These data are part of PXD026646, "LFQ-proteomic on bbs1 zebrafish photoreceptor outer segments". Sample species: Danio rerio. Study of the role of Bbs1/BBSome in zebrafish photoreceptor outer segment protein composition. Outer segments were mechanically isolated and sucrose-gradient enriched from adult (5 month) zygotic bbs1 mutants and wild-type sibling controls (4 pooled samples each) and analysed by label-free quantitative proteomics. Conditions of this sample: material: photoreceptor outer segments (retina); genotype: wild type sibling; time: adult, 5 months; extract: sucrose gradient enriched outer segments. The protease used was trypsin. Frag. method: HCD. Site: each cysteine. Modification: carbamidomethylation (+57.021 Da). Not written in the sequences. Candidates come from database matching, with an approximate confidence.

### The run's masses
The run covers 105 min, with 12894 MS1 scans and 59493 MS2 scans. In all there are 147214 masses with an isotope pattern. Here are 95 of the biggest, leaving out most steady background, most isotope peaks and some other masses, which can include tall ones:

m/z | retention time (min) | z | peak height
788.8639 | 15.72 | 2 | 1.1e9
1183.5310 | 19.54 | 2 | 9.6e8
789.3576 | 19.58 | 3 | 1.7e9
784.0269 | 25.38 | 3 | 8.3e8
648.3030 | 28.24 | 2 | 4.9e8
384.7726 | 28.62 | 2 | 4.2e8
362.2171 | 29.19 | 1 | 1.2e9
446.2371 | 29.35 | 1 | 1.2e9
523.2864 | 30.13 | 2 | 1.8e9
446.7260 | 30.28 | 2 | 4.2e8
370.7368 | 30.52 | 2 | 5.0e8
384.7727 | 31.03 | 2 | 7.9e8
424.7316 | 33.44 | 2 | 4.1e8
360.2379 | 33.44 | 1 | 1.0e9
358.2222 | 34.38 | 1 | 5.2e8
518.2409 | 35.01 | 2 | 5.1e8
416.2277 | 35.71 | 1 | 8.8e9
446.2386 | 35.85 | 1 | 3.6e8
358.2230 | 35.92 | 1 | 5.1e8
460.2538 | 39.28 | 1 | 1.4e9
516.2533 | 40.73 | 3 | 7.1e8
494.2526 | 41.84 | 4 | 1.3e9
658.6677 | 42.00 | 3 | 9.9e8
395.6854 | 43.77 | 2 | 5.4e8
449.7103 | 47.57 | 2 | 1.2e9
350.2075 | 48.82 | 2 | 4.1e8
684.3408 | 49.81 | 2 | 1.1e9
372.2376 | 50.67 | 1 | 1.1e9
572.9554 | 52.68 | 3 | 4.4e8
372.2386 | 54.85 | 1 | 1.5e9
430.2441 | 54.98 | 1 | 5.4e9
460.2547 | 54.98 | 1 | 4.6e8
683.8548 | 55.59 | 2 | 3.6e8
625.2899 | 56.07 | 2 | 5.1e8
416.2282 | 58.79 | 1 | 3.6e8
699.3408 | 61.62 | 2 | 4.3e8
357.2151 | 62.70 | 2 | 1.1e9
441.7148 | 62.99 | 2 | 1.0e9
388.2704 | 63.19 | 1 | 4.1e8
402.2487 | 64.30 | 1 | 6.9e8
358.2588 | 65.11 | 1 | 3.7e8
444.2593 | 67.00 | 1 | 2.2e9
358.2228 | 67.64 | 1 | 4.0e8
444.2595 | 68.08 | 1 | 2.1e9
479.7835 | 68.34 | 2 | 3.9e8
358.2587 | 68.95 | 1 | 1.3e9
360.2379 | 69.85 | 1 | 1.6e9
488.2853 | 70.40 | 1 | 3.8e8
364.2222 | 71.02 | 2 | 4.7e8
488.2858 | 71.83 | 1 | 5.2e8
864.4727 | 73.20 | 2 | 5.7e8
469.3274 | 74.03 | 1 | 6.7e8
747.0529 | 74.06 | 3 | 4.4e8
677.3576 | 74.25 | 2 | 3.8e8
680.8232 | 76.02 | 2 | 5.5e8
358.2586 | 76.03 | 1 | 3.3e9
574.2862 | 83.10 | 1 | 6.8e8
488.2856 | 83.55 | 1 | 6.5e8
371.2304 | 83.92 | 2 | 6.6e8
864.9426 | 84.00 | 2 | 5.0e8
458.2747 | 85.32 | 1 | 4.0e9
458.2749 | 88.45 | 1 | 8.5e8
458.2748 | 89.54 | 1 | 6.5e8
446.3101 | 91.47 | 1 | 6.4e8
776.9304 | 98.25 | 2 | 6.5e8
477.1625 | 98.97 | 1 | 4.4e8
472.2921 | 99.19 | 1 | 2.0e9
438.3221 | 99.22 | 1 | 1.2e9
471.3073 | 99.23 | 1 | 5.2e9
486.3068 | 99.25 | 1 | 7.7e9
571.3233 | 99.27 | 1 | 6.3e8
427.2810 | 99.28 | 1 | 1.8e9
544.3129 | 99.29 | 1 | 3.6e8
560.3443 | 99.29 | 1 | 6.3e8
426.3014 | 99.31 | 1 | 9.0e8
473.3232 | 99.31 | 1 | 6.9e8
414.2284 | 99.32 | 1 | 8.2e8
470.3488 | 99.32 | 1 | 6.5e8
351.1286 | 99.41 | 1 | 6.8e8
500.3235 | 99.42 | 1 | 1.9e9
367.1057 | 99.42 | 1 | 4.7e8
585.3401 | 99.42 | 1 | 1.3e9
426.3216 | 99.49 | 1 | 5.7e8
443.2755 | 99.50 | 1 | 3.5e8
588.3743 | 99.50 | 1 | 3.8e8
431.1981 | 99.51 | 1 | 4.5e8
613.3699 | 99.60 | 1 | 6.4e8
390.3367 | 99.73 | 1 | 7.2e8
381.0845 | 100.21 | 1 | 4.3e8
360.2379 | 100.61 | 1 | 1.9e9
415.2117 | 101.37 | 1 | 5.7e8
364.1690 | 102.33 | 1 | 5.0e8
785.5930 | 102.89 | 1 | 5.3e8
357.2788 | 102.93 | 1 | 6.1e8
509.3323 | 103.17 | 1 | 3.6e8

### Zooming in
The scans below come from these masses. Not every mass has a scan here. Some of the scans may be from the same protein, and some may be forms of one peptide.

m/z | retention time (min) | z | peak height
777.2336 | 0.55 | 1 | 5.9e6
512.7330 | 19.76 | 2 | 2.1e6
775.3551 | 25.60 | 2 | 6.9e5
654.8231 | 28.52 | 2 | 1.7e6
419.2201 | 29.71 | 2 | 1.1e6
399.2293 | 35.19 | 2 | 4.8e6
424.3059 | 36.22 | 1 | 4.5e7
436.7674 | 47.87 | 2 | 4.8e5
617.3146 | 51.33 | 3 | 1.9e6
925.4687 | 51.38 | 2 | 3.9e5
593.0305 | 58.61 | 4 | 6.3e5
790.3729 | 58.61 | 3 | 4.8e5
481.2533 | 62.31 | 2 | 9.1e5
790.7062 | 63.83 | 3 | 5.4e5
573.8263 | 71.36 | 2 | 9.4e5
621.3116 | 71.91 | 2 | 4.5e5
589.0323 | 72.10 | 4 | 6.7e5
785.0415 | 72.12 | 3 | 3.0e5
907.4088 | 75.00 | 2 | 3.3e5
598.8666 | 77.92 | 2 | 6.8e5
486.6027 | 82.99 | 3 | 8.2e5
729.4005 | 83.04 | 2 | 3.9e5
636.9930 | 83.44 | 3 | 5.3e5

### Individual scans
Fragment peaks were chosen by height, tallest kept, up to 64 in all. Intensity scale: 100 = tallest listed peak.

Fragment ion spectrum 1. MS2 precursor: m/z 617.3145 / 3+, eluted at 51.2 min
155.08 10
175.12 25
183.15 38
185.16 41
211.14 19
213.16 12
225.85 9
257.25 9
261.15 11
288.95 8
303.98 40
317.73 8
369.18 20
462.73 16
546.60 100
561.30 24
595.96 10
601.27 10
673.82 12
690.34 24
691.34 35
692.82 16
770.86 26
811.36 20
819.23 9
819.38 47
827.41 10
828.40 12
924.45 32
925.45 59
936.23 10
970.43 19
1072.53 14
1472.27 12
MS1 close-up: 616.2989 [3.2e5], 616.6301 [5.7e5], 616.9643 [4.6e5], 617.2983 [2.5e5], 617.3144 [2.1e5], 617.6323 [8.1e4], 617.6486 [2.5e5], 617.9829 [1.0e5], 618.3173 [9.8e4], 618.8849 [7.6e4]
ID: VLPGVDVTVGHEEEQGGK (0.90)
Protein: Glutamine amidotransferase-like class 1 domain-containing protein 3, mitochondrial (gatd3, F1QCN0)
Annotated peaks: 546.60 (y16^3), 819.38 (y16^2), 185.16 (a2), 770.86 (y15^2), 369.18 (int(PGVD)), 970.43 (y9), 692.82 (y13^2), 213.16 (b2), 261.15 (y3)

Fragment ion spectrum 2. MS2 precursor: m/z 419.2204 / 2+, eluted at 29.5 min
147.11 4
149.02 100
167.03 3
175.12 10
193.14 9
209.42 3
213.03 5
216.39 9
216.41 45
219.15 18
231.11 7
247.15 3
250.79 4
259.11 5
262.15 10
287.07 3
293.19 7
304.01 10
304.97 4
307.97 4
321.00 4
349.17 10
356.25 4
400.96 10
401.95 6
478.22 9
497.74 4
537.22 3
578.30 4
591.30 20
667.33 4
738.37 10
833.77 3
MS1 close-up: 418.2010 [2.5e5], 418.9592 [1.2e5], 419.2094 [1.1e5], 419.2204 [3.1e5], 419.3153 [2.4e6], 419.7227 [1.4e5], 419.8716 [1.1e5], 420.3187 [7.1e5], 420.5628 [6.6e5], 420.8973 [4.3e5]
ID: VFIESDK (0.99)
Protein: Copper transport protein ATOX1 (atox1, E7FEZ9)
Annotated peaks: 591.30 (y5), 219.15 (a2), 349.17 (y3), 738.37 (y6), 478.22 (y4), 147.11 (y1), 247.15 (b2)

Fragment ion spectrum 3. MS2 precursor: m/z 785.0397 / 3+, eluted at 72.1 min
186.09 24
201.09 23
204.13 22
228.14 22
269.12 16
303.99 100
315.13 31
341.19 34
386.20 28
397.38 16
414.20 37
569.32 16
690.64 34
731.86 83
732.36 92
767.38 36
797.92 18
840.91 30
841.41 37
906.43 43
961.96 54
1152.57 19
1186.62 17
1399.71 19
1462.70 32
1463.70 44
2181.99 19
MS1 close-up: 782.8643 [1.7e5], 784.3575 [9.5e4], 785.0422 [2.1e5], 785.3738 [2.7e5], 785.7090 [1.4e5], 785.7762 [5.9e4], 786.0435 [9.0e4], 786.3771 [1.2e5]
ID: GGAEVQMFAPDVSQMHVIDHGK (0.90)
Protein: Glutamine amidotransferase-like class 1 domain-containing protein 3, mitochondrial (gatd3, F1QCN0)
Annotated peaks: 732.36 (y13^2 isotope), 731.86 (y13^2), 961.96 (y17-17^2), 1463.70 (y13 isotope), 906.43 (y16^2), 841.41 (y15^2 isotope), 414.20 (b5), 767.38 (y14^2), 341.19 (y3), 1462.70 (y13), 315.13 (b4), 840.91 (y15^2), 386.20 (a5), 186.09 (b3), 201.09 (int(AE)), 228.14 (int(VQ)), 204.13 (y2)

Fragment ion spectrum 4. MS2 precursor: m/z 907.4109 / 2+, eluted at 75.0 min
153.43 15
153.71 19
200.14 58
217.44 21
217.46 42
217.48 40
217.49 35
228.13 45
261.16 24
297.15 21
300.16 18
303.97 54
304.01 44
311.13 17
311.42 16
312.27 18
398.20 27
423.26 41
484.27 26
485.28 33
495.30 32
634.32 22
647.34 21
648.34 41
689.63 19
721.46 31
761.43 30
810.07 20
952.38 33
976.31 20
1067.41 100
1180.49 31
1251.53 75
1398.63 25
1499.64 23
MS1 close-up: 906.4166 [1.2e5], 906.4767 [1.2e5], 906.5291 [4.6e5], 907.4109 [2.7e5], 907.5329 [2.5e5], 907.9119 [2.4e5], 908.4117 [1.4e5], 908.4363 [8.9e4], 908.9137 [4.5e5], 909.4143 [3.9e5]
ID: NLSTFAIDGMDCEVNK (0.99)
Protein: Glutamine amidotransferase-like class 1 domain-containing protein 3, mitochondrial (gatd3, F1QCN0)
Annotated peaks: 1067.41 (y9), 1251.53 (y11), 200.14 (a2), 228.13 (b2), 952.38 (y8), 1180.49 (y10), 398.20 (b4-18), 1398.63 (y12), 261.16 (y2), 1499.64 (y13), 634.32 (b6), 297.15 (b3-18), 300.16 (int(AID))

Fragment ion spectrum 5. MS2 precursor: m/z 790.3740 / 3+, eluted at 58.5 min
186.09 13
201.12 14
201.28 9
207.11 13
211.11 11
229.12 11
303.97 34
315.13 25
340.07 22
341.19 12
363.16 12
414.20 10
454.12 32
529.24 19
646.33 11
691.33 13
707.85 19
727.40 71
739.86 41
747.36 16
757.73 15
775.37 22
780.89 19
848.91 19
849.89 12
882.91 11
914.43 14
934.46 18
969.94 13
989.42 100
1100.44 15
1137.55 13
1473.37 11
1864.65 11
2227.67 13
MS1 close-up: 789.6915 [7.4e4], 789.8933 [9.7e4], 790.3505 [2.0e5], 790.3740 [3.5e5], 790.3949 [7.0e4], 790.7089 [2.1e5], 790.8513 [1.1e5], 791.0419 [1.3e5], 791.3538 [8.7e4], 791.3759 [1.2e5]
Relative to scan 3, the neutral mass is about 16.00 Da heavier. The peaks in common include that scan's b3, b4, b5 and y3. Moved by the same mass, divided by the ion's charge: scan 3's y13^2 to 739.86, y14^2 to 775.37, y15^2 to 848.91, y16^2 to 914.43.
ID: GGAEVQMFAPDVSQM[Oxidation]HVIDHGK (0.90)
Protein: Glutamine amidotransferase-like class 1 domain-containing protein 3, mitochondrial (gatd3, F1QCN0)
Annotated peaks: 739.86 (y13^2), 315.13 (b4), 775.37 (y14^2), 848.91 (y15^2), 707.85 (y13-64^2), 934.46 (y8-18), 914.43 (y16^2), 691.33 (y12^2), 186.09 (b3), 969.94 (y17-17^2), 341.19 (y3), 414.20 (b5)

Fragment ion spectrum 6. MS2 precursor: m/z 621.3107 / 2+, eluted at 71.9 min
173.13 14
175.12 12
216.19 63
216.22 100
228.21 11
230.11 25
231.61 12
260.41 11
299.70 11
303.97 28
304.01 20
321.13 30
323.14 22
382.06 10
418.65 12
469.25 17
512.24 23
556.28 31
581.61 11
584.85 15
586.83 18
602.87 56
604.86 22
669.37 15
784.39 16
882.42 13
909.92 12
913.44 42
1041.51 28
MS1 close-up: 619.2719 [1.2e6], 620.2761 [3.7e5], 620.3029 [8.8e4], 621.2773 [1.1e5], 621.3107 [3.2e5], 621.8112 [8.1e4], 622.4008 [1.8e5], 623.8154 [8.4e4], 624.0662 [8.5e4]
ID: VTQEDLSFFR (0.99)
Protein: D-2-hydroxyglutarate dehydrogenase, mitochondrial (d2hgdh, A1L258)
Annotated peaks: 913.44 (y7), 556.28 (y4), 512.24 (y8-18^2), 469.25 (y3), 784.39 (y6), 669.37 (y5), 173.13 (a2), 175.12 (y1)

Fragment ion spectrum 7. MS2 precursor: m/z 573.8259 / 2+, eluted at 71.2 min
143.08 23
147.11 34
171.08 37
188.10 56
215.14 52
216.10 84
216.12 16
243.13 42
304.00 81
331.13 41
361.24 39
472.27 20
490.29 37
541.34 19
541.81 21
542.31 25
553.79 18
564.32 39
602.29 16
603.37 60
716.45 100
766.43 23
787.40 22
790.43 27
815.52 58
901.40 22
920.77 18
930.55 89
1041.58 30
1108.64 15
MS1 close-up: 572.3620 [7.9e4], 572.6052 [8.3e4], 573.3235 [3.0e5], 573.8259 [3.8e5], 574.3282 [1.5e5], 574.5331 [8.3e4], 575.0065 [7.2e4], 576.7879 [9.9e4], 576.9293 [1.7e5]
ID: NTDVLLETLK at M+1 (0.99)
Protein: Copper transport protein ATOX1 (atox1, E7FEZ9)
Annotated peaks: 716.45 (y6), 930.55 (y8), 216.10 (b2), 603.37 (y5), 815.52 (y7), 188.10 (a2), 215.14 (int(TL)), 243.13 (int(LE)), 331.13 (b3), 361.24 (y3), 564.32 (p-18^2), 490.29 (y4), 147.11 (y1), 472.27 (y4-18)

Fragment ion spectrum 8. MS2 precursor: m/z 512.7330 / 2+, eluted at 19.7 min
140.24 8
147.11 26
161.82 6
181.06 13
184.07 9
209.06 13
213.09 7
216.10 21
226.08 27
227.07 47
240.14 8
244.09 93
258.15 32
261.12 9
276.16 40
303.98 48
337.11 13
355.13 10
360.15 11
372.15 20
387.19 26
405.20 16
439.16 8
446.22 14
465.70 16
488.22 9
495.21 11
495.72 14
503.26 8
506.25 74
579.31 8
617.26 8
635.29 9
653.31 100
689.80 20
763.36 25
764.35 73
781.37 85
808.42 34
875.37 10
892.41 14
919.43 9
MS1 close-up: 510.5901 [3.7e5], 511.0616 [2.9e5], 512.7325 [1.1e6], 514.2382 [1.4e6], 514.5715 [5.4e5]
ID: DQQFTEEK (0.99)
Protein: Protein NDRG4 isoform X1 (ndrg4, A0AB32TCE3)
Annotated peaks: 653.31 (y5), 244.09 (b2), 781.37 (y6), 506.25 (y4), 764.35 (y6-17), 227.07 (b2-17), 276.16 (y2), 258.15 (y2-18), 226.08 (b2-18), 147.11 (y1), 387.19 (y3-18), 763.36 (y6-18), 216.10 (a2), 372.15 (b3), 405.20 (y3), 446.22 (y7-18^2), 892.41 (y7-17), 355.13 (b3-17)

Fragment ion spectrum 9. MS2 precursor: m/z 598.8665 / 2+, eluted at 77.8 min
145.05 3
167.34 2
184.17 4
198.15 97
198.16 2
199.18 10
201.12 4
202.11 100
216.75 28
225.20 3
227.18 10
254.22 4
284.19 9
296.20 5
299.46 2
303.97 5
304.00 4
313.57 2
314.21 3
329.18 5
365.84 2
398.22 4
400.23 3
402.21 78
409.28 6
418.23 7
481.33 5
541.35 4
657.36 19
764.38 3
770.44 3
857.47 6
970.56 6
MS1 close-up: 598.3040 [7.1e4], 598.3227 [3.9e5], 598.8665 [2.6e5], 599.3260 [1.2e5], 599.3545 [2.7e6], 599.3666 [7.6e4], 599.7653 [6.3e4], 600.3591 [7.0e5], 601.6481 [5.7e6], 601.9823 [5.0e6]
ID: LLLSLPAAPSSK (0.90)
Protein: Optic atrophy 3 protein homolog (opa3, Q1L9A2)
Annotated peaks: 657.36 (y7), 199.18 (a2), 227.18 (b2), 418.23 (y4), 857.47 (y9), 970.56 (y10), 409.28 (b4-18), 329.18 (y7^2), 770.44 (y8)

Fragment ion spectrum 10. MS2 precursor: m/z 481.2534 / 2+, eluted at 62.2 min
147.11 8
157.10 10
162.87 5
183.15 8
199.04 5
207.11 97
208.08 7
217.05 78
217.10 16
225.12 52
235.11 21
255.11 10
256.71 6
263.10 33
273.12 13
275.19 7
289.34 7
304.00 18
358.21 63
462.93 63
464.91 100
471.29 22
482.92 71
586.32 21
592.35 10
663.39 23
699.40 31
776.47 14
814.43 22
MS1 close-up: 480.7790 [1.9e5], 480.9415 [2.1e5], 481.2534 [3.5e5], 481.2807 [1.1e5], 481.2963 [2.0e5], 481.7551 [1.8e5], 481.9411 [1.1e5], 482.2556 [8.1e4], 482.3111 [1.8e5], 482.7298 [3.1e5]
ID: FDIDLPNK (0.99)
Protein: Copper transport protein ATOX1 (atox1, E7FEZ9)
Annotated peaks: 358.21 (y3), 263.10 (b2), 699.40 (y6), 814.43 (y7), 471.29 (y4), 235.11 (a2), 586.32 (y5), 147.11 (y1)

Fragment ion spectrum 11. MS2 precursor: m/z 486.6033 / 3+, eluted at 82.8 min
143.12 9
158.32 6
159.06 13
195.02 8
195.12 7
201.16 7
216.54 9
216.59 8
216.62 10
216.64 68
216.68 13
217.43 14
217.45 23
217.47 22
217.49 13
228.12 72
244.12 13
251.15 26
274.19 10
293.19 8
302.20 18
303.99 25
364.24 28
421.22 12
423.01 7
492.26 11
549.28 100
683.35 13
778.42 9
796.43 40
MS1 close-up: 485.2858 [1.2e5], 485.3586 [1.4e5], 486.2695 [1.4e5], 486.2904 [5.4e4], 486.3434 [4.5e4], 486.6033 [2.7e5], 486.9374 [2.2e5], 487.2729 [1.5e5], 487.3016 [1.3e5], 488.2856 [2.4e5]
ID: LHLIFDGIGAM[Oxidation]VR (0.99)
Protein: Glutamine amidotransferase-like class 1 domain-containing protein 3, mitochondrial (gatd3, F1QCN0)
Annotated peaks: 549.28 (y5), 796.43 (b7), 364.24 (b3), 251.15 (b2), 421.22 (y3), 492.26 (y4), 274.19 (y2), 778.42 (b7-18)

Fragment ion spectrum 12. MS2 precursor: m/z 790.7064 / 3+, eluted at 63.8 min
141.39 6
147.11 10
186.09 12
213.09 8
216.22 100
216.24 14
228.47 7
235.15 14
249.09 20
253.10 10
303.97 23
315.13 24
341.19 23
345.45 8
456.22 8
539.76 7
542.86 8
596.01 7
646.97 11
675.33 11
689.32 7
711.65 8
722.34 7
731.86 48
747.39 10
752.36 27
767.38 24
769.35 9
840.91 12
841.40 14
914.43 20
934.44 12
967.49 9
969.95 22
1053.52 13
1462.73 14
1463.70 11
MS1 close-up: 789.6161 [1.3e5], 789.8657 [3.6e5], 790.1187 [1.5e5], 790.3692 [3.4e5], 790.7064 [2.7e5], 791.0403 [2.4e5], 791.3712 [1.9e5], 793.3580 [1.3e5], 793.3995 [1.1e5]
ID: GGAEVQM[Oxidation]FAPDVSQMHVIDHGK at M+1 (0.90)
Protein: Glutamine amidotransferase-like class 1 domain-containing protein 3, mitochondrial (gatd3, F1QCN0)
Annotated peaks: 731.86 (y13^2), 752.36 (y20^3), 767.38 (y14^2), 315.13 (b4), 341.19 (y3), 969.95 (y17-17^2), 914.43 (y16^2), 1462.73 (y13), 186.09 (b3), 840.91 (y15^2), 147.11 (y1), 456.22 (y4)

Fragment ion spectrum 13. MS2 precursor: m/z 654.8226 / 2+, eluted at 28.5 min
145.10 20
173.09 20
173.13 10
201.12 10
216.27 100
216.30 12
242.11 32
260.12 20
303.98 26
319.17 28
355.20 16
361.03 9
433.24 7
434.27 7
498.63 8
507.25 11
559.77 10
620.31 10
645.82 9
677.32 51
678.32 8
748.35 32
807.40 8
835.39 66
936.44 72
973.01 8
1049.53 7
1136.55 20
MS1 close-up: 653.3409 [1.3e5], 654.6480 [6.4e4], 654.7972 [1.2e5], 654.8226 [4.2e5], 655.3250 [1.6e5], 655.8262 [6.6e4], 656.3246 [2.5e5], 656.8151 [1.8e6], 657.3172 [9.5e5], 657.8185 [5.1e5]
ID: TASLTSAGSVDGSR (0.99)
Protein: Protein NDRG4 isoform X1 (ndrg4, A0AB32TCE3)
Annotated peaks: 936.44 (y10), 835.39 (y9), 677.32 (y7), 748.35 (y8), 242.11 (b3-18), 319.17 (y3), 173.09 (b2), 260.12 (b3), 1136.55 (y12), 145.10 (a2), 355.20 (b4-18), 559.77 (y12-18^2), 201.12 (int(SL)), 173.13 (int(SL-28)), 645.82 (p-18^2), 1049.53 (y11)

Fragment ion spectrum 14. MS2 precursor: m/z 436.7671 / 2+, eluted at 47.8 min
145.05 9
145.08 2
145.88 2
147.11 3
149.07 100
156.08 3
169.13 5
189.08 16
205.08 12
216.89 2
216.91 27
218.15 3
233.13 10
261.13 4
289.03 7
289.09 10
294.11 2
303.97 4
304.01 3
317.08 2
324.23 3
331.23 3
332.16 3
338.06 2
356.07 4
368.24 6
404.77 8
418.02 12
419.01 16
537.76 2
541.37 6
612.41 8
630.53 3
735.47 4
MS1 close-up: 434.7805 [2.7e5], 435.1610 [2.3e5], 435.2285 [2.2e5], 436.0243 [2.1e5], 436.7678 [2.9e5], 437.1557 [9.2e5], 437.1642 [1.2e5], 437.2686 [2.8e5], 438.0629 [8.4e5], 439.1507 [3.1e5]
ID: M[Oxidation]IAPILAK (0.90)
Protein: RPE-retinal G protein-coupled receptor (rgra, Q567Y2)
Annotated peaks: 233.13 (a2), 612.41 (y6), 541.37 (y5), 261.13 (b2), 331.23 (y3), 147.11 (y1), 218.15 (y2), 332.16 (b3)

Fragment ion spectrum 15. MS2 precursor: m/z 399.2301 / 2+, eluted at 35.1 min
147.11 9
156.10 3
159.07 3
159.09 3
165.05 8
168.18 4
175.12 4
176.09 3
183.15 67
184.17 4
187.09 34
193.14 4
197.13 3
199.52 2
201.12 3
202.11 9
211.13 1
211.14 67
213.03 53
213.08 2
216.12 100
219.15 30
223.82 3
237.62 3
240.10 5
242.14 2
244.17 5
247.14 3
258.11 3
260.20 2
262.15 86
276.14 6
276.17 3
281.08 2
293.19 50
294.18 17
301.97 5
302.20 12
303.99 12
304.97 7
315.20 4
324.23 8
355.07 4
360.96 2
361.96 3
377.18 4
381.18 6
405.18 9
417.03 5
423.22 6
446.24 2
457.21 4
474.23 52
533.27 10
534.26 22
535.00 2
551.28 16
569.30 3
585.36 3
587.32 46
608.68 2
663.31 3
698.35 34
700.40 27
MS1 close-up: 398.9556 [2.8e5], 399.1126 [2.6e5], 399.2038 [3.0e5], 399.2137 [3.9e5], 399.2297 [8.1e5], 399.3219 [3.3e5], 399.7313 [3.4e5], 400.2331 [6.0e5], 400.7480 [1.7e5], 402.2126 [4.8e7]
ID: PLLPDSR (0.99)
Protein: Protein NDRG4 isoform X1 (ndrg4, A0AB32TCE3)
Annotated peaks: 262.15 (y2), 183.15 (a2), 211.14 (b2), 474.23 (y4), 587.32 (y5), 700.40 (y6), 324.23 (b3), 175.12 (y1), 457.21 (y4-17), 377.18 (y3), 237.62 (y4^2), 569.30 (y5-18)

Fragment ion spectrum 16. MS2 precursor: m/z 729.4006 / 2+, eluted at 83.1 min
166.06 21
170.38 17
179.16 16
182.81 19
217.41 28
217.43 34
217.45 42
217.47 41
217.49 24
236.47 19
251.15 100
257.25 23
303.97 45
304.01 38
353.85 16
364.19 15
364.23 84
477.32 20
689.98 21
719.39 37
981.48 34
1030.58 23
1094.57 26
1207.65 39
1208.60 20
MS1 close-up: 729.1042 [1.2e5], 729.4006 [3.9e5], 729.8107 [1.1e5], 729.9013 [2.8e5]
ID: LHLIFDGIGAM[Oxidation]VR (0.90)
Protein: Glutamine amidotransferase-like class 1 domain-containing protein 3, mitochondrial (gatd3, F1QCN0)
Annotated peaks: 251.15 (b2), 364.23 (b3), 1207.65 (y11), 719.39 (y7), 981.48 (y9), 1094.57 (y10), 1030.58 (y10-64)

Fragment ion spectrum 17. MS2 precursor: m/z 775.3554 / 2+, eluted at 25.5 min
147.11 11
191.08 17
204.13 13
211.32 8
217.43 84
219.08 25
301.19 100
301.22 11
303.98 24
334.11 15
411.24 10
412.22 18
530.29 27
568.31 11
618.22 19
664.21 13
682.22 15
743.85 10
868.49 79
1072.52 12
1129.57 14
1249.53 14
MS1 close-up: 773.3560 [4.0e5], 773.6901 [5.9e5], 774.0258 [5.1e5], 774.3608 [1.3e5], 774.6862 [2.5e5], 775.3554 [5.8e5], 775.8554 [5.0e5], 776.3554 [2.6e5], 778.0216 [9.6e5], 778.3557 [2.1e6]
ID: M[Oxidation]ADSGGM[Oxidation]PQITQPGK (0.99)
Protein: Protein NDRG4 isoform X1 (ndrg4, A0AB32TCE3)
Annotated peaks: 301.19 (y3), 868.49 (y8), 530.29 (y5), 219.08 (b2), 618.22 (b7-64), 412.22 (y4-17), 191.08 (a2), 682.22 (b7), 334.11 (b3), 1129.57 (y11), 1249.53 (b12), 664.21 (b7-18), 204.13 (y2), 568.31 (int(PQITQ)), 147.11 (y1)

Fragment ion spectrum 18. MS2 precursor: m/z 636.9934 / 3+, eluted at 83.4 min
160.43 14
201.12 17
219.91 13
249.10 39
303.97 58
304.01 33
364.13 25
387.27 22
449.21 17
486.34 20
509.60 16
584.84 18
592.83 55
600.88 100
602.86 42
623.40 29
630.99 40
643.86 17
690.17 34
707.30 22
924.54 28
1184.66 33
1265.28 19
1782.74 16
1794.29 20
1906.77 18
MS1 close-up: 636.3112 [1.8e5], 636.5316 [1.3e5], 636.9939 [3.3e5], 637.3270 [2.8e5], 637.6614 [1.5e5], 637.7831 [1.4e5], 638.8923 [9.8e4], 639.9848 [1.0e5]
ID: EHDIETPYGMLHVVIR (0.90)
Protein: Protein NDRG4 isoform X1 (ndrg4, A0AB32TCE3)
Annotated peaks: 592.83 (y10^2), 630.99 (p-18^3), 249.10 (b2-18), 1184.66 (y10), 623.40 (y5), 924.54 (y8), 364.13 (b3-18), 707.30 (b6-18), 387.27 (y3), 486.34 (y4)

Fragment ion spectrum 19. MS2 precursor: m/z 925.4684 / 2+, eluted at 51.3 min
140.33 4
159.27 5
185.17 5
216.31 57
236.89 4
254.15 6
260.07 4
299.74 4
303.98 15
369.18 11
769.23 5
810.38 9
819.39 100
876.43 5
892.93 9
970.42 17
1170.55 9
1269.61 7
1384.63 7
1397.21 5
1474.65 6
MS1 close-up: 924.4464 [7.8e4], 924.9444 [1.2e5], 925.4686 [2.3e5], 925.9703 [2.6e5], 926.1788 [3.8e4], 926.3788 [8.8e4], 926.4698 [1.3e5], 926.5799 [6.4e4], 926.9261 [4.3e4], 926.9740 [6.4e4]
ID: VLPGVDVTVGHEEEQGGK (0.90)
Protein: Glutamine amidotransferase-like class 1 domain-containing protein 3, mitochondrial (gatd3, F1QCN0)
Annotated peaks: 819.39 (y16^2), 970.42 (y9), 369.18 (int(PGVD)), 1170.55 (y11), 810.38 (y16-18^2), 1384.63 (y13), 1269.61 (y12), 254.15 (int(PGV)), 185.17 (a2)

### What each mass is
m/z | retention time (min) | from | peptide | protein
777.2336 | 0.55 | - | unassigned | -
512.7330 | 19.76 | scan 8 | DQQFTEEK | ndrg4
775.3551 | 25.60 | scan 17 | M[Oxidation]ADSGGM[Oxidation]PQITQPGK | ndrg4
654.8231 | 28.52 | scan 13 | TASLTSAGSVDGSR | ndrg4
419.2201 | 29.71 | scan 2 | VFIESDK | atox1
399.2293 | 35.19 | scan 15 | PLLPDSR | ndrg4
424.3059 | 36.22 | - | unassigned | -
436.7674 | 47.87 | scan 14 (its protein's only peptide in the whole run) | M[Oxidation]IAPILAK | rgra (rests on one peptide)
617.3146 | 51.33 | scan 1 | VLPGVDVTVGHEEEQGGK | gatd3
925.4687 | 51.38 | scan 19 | VLPGVDVTVGHEEEQGGK | gatd3
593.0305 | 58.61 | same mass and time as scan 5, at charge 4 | GGAEVQMFAPDVSQM[Oxidation]HVIDHGK | gatd3
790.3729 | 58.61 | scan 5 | GGAEVQMFAPDVSQM[Oxidation]HVIDHGK | gatd3
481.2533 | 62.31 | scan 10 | FDIDLPNK | atox1
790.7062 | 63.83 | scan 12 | GGAEVQM[Oxidation]FAPDVSQMHVIDHGK at M+1 | gatd3
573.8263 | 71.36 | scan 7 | NTDVLLETLK at M+1 | atox1
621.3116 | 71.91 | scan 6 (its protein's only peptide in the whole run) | VTQEDLSFFR | d2hgdh (rests on one peptide)
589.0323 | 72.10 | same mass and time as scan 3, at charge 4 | GGAEVQMFAPDVSQMHVIDHGK | gatd3
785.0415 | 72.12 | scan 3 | GGAEVQMFAPDVSQMHVIDHGK | gatd3
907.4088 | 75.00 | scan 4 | NLSTFAIDGMDCEVNK | gatd3
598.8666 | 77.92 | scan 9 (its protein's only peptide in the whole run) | LLLSLPAAPSSK | opa3 (rests on one peptide)
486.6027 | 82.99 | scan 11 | LHLIFDGIGAM[Oxidation]VR | gatd3
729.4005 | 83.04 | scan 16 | LHLIFDGIGAM[Oxidation]VR | gatd3
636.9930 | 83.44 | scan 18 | EHDIETPYGMLHVVIR | ndrg4

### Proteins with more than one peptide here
- Scans 1, 3, 4, 5, 11, 12, 16 and 19: 4 peptides of Glutamine amidotransferase-like class 1 domain-containing protein 3, mitochondrial (gatd3, F1QCN0). These scans cover residues 67-88, 136-151, 180-197 and 242-254 of its 262 residues.
- Scans 2, 7 and 10: 3 peptides of Copper transport protein ATOX1 (atox1, E7FEZ9). These scans cover residues 30-37 and 39-55 of its 67 residues.
- Scans 8, 13, 15, 17 and 18: 5 peptides of Protein NDRG4 isoform X1 (ndrg4, A0AB32TCE3). These scans cover residues 74-88, 153-168, 405-419 and 460-473 of its 497 residues.